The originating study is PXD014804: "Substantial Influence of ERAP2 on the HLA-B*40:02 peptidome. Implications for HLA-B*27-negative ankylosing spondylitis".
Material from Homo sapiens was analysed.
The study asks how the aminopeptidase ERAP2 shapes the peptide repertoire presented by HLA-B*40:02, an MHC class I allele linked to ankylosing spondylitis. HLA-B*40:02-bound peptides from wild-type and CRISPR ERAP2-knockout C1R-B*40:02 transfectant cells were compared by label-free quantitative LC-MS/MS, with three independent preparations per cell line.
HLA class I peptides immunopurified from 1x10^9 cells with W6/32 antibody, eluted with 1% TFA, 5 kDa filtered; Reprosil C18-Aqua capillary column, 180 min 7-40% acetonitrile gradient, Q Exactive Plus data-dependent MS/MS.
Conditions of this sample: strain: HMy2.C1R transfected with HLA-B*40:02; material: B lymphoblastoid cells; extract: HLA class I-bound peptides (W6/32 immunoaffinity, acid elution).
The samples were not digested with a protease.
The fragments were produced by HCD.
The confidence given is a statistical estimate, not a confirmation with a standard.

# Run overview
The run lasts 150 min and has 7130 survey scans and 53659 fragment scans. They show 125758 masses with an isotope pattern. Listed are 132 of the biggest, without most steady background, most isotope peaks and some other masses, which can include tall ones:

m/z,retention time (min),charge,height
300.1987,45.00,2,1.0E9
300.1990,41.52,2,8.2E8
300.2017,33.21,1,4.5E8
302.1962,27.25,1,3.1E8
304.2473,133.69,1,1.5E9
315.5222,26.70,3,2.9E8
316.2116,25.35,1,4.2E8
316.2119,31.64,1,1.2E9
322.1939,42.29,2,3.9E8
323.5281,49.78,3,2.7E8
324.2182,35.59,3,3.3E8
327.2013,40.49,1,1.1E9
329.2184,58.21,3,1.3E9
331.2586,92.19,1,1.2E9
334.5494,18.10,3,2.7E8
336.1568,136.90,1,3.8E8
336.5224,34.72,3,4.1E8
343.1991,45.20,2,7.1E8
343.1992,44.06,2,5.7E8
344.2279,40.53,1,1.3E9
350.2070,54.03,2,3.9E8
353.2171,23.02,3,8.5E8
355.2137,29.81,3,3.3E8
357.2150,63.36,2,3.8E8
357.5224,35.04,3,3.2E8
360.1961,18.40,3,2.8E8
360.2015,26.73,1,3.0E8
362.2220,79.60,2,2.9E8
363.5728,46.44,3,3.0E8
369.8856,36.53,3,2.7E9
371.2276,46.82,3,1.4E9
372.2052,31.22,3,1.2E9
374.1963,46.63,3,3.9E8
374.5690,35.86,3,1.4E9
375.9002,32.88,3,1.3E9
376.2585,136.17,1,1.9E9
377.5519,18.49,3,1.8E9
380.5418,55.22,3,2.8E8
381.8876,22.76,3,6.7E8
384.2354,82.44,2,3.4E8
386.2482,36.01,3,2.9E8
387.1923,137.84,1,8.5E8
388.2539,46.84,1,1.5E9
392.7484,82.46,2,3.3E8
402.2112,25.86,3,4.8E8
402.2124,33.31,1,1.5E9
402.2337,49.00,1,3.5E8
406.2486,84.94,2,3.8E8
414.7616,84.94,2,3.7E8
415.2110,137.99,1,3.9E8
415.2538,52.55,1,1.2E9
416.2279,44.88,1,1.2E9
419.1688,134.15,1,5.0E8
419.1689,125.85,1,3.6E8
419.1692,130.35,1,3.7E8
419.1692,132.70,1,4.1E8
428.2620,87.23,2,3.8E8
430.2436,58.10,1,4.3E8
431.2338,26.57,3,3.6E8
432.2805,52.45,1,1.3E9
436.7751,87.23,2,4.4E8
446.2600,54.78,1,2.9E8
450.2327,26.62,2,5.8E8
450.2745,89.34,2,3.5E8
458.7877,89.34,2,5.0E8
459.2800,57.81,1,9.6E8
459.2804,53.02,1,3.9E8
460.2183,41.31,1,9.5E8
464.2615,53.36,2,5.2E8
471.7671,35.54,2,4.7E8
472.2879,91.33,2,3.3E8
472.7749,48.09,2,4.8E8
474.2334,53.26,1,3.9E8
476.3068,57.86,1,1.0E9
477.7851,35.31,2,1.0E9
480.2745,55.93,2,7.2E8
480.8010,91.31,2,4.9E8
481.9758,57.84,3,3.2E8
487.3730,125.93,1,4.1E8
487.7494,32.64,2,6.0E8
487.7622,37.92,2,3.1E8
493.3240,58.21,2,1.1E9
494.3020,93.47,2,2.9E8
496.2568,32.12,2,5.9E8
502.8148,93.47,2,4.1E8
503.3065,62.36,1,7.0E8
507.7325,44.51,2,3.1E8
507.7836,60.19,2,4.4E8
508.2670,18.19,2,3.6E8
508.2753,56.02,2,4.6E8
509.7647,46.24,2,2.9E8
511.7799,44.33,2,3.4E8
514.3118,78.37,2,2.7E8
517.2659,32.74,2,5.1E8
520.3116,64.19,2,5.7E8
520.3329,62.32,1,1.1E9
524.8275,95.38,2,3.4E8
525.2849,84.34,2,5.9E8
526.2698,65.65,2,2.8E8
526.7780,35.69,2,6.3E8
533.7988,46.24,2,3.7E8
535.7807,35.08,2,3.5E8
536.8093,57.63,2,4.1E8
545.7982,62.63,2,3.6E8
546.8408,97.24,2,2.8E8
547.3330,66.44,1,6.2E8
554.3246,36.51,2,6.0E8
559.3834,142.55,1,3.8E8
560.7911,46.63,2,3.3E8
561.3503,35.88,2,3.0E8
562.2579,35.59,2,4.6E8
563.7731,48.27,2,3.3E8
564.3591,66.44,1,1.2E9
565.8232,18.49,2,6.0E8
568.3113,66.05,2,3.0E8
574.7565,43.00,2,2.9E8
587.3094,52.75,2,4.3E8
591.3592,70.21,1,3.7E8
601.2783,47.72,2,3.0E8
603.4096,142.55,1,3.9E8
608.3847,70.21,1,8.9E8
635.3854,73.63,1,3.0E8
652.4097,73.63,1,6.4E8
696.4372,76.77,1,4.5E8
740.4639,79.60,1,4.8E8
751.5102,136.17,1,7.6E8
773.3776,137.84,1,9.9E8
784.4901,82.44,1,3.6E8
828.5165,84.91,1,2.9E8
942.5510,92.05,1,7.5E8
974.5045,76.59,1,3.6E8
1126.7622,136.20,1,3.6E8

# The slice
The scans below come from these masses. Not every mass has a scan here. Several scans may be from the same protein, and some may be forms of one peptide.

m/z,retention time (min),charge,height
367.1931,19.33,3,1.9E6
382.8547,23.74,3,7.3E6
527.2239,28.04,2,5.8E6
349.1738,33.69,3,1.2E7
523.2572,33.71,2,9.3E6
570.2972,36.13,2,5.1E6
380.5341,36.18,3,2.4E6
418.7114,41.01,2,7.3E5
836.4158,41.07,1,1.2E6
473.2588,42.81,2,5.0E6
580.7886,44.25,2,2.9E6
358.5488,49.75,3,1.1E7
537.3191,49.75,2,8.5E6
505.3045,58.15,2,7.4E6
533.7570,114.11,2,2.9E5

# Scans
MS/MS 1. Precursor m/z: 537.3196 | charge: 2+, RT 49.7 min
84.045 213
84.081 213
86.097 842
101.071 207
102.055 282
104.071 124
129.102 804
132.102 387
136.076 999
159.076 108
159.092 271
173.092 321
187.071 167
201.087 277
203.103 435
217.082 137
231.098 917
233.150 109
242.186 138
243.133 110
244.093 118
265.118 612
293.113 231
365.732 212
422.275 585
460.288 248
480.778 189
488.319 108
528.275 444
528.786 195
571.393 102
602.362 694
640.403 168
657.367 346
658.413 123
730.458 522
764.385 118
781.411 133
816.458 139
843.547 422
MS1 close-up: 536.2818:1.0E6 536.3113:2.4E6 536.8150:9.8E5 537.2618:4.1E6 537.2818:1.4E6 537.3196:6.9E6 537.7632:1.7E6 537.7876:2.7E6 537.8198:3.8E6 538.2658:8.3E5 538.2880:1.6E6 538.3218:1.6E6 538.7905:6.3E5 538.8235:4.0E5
Assigned peaks:
| m/z | ion |
|---|---|
| 84.05 | imm E-H2O |
| 84.08 | imm K-NH3 |
| 86.10 | imm L/I |
| 102.06 | imm E |
| 132.10 | y1+ |
| 203.10 | a2+ |
| 231.10 | b2+ |
| 242.19 | internal-LK |
| 243.13 | internal-EL |
| 365.73 | y6++ |
| 422.28 | y7++ |
| 488.32 | y4+ |
| 602.36 | y5+ |
| 730.46 | y6+ |
| 843.55 | y7+ |
Putative IDs:
* TELKNLRSL (confidence 0.99)
Protein: WW domain-containing adapter protein with coiled-coil (WAC, Q9BTA9)

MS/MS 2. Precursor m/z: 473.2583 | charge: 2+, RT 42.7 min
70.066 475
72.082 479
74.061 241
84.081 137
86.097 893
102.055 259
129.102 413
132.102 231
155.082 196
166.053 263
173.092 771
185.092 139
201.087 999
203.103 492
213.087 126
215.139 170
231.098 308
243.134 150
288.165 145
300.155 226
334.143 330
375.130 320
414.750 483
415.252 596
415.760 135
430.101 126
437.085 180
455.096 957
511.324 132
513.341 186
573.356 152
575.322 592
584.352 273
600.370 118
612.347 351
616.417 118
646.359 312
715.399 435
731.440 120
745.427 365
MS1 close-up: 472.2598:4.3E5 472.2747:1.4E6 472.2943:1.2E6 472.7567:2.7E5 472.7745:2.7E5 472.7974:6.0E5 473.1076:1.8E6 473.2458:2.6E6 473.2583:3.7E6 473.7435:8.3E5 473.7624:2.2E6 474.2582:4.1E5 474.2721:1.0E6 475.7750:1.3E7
Assigned peaks:
| m/z | ion |
|---|---|
| 70.07 | imm P |
| 72.08 | imm V |
| 84.08 | imm K-NH3 |
| 86.10 | imm L/I |
| 102.06 | imm E |
| 173.09 | a2+ |
| 201.09 | b2+ |
| 288.17 | y5++ |
| 300.16 | b3+ |
| 511.32 | y5-CH4SO+ |
| 575.32 | y5+ |
| 646.36 | y6+ |
| 745.43 | y7+ |
Putative IDs:
* AEVAPM[+15.9949]LKA (confidence 0.90)
Protein: Kelch-like protein 21 (KLHL21, Q9UJP4)

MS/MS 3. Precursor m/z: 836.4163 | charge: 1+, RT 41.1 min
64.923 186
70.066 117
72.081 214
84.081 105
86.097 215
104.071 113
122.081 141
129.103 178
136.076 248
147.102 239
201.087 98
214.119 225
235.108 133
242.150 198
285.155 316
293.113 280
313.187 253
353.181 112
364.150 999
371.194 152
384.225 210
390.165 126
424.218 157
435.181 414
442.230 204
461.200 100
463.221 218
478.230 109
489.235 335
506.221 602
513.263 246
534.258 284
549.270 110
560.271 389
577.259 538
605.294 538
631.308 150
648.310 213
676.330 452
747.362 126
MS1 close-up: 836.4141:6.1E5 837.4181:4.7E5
Assigned peaks:
| m/z | ion |
|---|---|
| 72.08 | imm V |
| 136.08 | imm Y |
| 214.12 | y3-H2O+ |
| 242.15 | internal-AVA |
| 285.16 | y4-H2O+ |
| 293.11 | b2+ |
| 313.19 | internal-AVAA |
| 364.15 | b3+ |
| 371.19 | internal-EAVA |
| 463.22 | b4+ |
| 534.26 | b5+ |
| 605.29 | b6+ |
| 676.33 | b7+ |
| 747.36 | b8+ |
Putative IDs:
* YEAVAAAAA (confidence 0.99)
Protein: RNA-binding protein 4B (RBM4B, Q9BQ04) (or a close relative)

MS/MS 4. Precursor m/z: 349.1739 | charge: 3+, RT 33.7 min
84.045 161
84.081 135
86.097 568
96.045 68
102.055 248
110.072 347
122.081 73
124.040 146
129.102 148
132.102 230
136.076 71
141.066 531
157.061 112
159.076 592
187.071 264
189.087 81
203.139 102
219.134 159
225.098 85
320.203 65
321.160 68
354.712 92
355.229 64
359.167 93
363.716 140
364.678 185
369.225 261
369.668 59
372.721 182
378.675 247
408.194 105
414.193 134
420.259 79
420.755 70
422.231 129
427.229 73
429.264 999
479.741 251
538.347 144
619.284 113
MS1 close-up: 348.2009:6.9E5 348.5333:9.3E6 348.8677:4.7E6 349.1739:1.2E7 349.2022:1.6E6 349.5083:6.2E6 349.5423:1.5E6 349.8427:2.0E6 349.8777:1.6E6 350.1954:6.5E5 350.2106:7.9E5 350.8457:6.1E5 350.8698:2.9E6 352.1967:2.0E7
Assigned peaks:
| m/z | ion |
|---|---|
| 86.10 | imm L/I |
| 110.07 | imm H |
| 132.10 | y1+ |
| 136.08 | imm Y |
| 203.14 | y2+ |
| 359.17 | b3+ |
| 422.23 | y7++ |
| 427.23 | y4+ |
| 479.74 | y8++ |
| 619.28 | b5+ |
Putative IDs:
* SDRPYSHAL (confidence 0.99)
Protein: Large ribosomal subunit protein eL27 (RPL27, P61353)

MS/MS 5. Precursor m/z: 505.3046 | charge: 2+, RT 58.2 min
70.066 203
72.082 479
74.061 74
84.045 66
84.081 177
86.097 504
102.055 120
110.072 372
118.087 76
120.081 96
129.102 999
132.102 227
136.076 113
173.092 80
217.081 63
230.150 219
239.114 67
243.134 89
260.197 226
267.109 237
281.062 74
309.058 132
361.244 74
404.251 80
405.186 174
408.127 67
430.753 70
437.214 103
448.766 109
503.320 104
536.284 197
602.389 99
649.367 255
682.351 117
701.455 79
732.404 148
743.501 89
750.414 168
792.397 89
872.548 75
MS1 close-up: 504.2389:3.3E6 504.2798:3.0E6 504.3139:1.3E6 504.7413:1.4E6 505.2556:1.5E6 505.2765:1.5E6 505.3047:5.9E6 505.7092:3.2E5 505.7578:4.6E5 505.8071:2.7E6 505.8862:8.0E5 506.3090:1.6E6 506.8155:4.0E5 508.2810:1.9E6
Assigned peaks:
| m/z | ion |
|---|---|
| 72.08 | imm V |
| 74.06 | imm T |
| 84.05 | imm E-H2O |
| 84.08 | imm K-NH3 |
| 86.10 | imm L/I |
| 102.06 | imm E |
| 110.07 | imm H |
| 132.10 | y1+ |
| 230.15 | internal-TK |
| 239.11 | a2+ |
| 260.20 | y2+ |
| 267.11 | b2+ |
| 361.24 | y3+ |
| 430.75 | b8-H2O++ |
| 437.21 | b4+ |
| 536.28 | b5+ |
| 649.37 | b6+ |
| 732.40 | b7-H2O+ |
| 743.50 | y7+ |
| 750.41 | b7+ |
| 872.55 | y8+ |
Putative IDs:
* HEGLVLTKL (confidence 0.99)
Protein: Insulin-like growth factor-binding protein 3 receptor (TMEM219, Q86XT9)

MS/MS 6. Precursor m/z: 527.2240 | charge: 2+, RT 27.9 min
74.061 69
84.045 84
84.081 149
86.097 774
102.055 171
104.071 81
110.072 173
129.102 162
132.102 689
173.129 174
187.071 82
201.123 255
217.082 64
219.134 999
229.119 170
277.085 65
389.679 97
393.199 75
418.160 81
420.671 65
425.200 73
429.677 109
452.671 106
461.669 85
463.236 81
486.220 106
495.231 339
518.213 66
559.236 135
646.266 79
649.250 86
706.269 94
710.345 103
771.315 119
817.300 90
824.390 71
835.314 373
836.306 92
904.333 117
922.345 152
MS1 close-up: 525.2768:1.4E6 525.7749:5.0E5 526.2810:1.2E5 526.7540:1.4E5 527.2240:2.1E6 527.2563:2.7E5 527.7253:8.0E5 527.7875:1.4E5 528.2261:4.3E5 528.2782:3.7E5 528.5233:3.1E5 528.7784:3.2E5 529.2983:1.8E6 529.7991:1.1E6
Assigned peaks:
| m/z | ion |
|---|---|
| 84.05 | imm E-H2O |
| 84.08 | imm K-NH3 |
| 86.10 | imm L/I |
| 102.06 | imm E |
| 132.10 | y1+ |
| 187.07 | internal-GE |
| 201.12 | y2-H2O+ |
| 217.08 | internal-ES |
| 219.13 | y2+ |
| 277.09 | b2+ |
| 418.16 | b7++ |
| 452.67 | b8-H2O++ |
| 518.21 | parent-H2O++ |
| 649.25 | b5+ |
| 706.27 | b6+ |
| 771.32 | b7-CH4SO+ |
| 817.30 | b7-H2O+ |
| 835.31 | b7+ |
| 904.33 | b8-H2O+ |
| 922.35 | b8+ |
Putative IDs:
* M[+15.9949]EKEDGESL (confidence 0.99)
Protein: TRAF-interacting protein with FHA domain-containing protein A (TIFA, Q96CG3)

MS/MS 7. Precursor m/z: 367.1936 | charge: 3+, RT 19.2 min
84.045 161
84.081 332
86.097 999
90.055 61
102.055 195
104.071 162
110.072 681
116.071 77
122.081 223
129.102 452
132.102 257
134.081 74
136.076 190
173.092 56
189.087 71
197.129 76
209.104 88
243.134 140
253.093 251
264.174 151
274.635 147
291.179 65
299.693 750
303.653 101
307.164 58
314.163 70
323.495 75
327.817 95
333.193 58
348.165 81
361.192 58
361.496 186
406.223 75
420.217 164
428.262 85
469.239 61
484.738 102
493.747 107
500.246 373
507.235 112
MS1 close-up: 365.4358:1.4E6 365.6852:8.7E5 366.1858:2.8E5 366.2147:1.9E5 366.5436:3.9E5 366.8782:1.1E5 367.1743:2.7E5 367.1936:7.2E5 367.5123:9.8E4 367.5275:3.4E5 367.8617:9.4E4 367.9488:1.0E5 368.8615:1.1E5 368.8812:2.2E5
Assigned peaks:
| m/z | ion |
|---|---|
| 84.05 | imm E-H2O |
| 84.08 | imm K-NH3 |
| 86.10 | imm L/I |
| 102.06 | imm E |
| 110.07 | imm H |
| 132.10 | y1+ |
| 243.13 | y2-H2O+ |
| 253.09 | b2+ |
| 303.65 | y5++ |
| 307.16 | b5-H2O++ |
| 348.17 | b3-H2O+ |
| 361.19 | parent-H2O+++ |
| 420.22 | b7++ |
| 469.24 | y4+ |
| 484.74 | b8++ |
Putative IDs:
* HDLKHAHEL (confidence 0.99)
Protein: Armadillo repeat-containing protein 8 (ARMC8, Q8IUR7)

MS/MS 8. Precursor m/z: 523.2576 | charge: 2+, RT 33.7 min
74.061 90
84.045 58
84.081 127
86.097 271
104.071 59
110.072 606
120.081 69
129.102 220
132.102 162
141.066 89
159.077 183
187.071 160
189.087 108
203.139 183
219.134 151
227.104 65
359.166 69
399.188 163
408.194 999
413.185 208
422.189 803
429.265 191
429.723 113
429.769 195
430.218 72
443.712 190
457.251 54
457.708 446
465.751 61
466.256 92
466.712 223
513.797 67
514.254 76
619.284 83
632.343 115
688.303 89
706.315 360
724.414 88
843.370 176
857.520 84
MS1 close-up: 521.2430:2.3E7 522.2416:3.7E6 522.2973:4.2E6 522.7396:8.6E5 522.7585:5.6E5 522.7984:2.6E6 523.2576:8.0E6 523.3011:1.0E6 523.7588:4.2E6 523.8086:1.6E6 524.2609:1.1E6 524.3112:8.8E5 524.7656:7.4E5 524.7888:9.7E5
Same neutral mass as scan 4, at another charge and at about the same time. Recurring here: that scan's b3+, b5+, y1+ and y2+.
Assigned peaks:
| m/z | ion |
|---|---|
| 86.10 | imm L/I |
| 110.07 | imm H |
| 132.10 | y1+ |
| 203.14 | y2+ |
| 359.17 | b3+ |
| 413.19 | b7-H2O++ |
| 422.19 | b7++ |
| 457.71 | b8++ |
| 514.25 | parent-H2O++ |
| 619.28 | b5+ |
| 688.30 | b6-H2O+ |
| 706.32 | b6+ |
| 843.37 | b7+ |
Putative IDs:
* SDRPYSHAL (confidence 0.99)
Protein: Large ribosomal subunit protein eL27 (RPL27, P61353)

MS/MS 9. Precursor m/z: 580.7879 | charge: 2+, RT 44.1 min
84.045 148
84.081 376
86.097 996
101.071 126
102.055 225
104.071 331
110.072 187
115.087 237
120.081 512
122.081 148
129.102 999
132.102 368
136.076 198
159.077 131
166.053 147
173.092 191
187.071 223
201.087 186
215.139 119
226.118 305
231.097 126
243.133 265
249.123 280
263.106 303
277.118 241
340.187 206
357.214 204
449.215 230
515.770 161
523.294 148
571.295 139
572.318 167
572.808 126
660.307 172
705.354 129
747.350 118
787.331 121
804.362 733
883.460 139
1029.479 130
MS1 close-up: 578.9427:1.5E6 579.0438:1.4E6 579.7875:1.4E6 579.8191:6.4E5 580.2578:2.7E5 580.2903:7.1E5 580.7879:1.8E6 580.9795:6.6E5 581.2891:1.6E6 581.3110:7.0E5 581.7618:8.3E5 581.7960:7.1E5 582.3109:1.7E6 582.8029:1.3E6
Assigned peaks:
| m/z | ion |
|---|---|
| 84.05 | imm E-H2O |
| 86.10 | imm L/I |
| 101.07 | imm Q |
| 102.06 | imm E |
| 132.10 | y1+ |
| 136.08 | imm Y |
| 243.13 | y2-NH3+ |
| 340.19 | y3-NH3+ |
| 357.21 | y3+ |
| 449.22 | b3+ |
| 660.31 | b5+ |
| 747.35 | b6+ |
| 787.33 | b7-NH3+ |
| 804.36 | b7+ |
| 1029.48 | b9+ |
Putative IDs:
* REYPNSGPQL (confidence 0.99)
Protein: E3 ubiquitin-protein ligase SHPRH (SHPRH, Q149N8)

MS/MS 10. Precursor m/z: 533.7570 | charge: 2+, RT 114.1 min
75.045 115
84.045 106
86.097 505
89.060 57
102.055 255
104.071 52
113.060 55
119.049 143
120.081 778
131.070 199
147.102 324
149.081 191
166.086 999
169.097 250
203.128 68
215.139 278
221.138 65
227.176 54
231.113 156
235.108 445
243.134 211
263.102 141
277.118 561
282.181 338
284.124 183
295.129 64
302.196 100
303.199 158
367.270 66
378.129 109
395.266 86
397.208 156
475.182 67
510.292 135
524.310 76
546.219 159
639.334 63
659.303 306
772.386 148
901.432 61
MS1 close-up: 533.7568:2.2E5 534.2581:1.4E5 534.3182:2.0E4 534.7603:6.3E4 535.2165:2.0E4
Assigned peaks:
| m/z | ion |
|---|---|
| 84.05 | imm E-H2O |
| 86.10 | imm L/I |
| 102.06 | imm E |
| 120.08 | imm F |
| 166.09 | y1+ |
| 169.10 | internal-PA |
| 215.14 | internal-LE-CO |
| 227.18 | internal-LL |
| 235.11 | a2+ |
| 243.13 | internal-LE |
| 263.10 | b2+ |
| 277.12 | y2-H2O+ |
| 282.18 | internal-PAL |
| 284.12 | internal-DPA |
| 295.13 | y2+ |
| 378.13 | b3+ |
| 395.27 | internal-PALL |
| 397.21 | internal-DPAL |
| 475.18 | b4+ |
| 524.31 | internal-PALLE |
| 546.22 | b5+ |
| 659.30 | b6+ |
| 772.39 | b7+ |
| 901.43 | b8+ |
Putative IDs:
* DFDPALLEF (confidence 0.99)
Protein: Protein preY, mitochondrial (PYURF, Q96I23)

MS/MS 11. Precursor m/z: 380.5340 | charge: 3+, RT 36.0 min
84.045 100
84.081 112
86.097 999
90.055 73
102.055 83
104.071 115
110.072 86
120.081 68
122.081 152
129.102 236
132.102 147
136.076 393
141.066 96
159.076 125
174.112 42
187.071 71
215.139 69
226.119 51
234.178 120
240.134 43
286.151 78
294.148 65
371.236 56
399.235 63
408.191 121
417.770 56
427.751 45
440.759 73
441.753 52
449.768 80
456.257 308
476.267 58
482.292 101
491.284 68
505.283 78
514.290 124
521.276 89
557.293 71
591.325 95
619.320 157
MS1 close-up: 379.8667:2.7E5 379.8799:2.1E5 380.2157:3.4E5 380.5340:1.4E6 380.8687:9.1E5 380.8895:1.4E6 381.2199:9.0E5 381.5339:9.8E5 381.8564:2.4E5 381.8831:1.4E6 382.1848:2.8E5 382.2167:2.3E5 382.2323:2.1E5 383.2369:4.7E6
Assigned peaks:
| m/z | ion |
|---|---|
| 84.05 | imm E-H2O |
| 84.08 | imm K-NH3 |
| 86.10 | imm L/I |
| 102.06 | imm E |
| 136.08 | imm Y |
| 286.15 | b2+ |
| 294.15 | y2+ |
| 371.24 | a3+ |
| 399.24 | b3+ |
| 408.19 | y3+ |
| 456.26 | b4+ |
| 521.28 | y4+ |
| 591.33 | a5+ |
| 619.32 | b5+ |
Putative IDs:
* RELGYLNKM[+15.9949] (confidence 0.99)
Protein: TRAF-interacting protein with FHA domain-containing protein A (TIFA, Q96CG3)

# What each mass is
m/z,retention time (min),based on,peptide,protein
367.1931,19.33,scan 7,HDLKHAHEL,ARMC8
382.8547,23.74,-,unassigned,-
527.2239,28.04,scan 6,M[+15.9949]EKEDGESL,TIFA
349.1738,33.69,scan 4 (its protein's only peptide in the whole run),SDRPYSHAL,RPL27 (rests on one peptide)
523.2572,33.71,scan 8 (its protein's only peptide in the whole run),SDRPYSHAL,RPL27 (rests on one peptide)
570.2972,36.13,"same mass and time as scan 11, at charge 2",RELGYLNKM[+15.9949],TIFA
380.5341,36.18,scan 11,RELGYLNKM[+15.9949],TIFA
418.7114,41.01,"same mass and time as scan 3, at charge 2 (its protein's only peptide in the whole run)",YEAVAAAAA,RBM4B (or a close relative) (rests on one peptide)
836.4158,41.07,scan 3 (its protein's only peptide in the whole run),YEAVAAAAA,RBM4B (or a close relative) (rests on one peptide)
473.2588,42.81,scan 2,AEVAPM[+15.9949]LKA,KLHL21
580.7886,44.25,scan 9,REYPNSGPQL,SHPRH
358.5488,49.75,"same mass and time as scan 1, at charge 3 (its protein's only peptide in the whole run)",TELKNLRSL,WAC (rests on one peptide)
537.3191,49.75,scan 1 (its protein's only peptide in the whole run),TELKNLRSL,WAC (rests on one peptide)
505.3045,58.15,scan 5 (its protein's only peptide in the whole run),HEGLVLTKL,TMEM219 (rests on one peptide)
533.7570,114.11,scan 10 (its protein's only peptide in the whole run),DFDPALLEF,PYURF (rests on one peptide)

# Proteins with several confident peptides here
- Scans 6 and 11: 2 peptides of TRAF-interacting protein with FHA domain-containing protein A (TIFA, Q96CG3). These scans cover residues 101-109 and 126-134 of its 184 residues.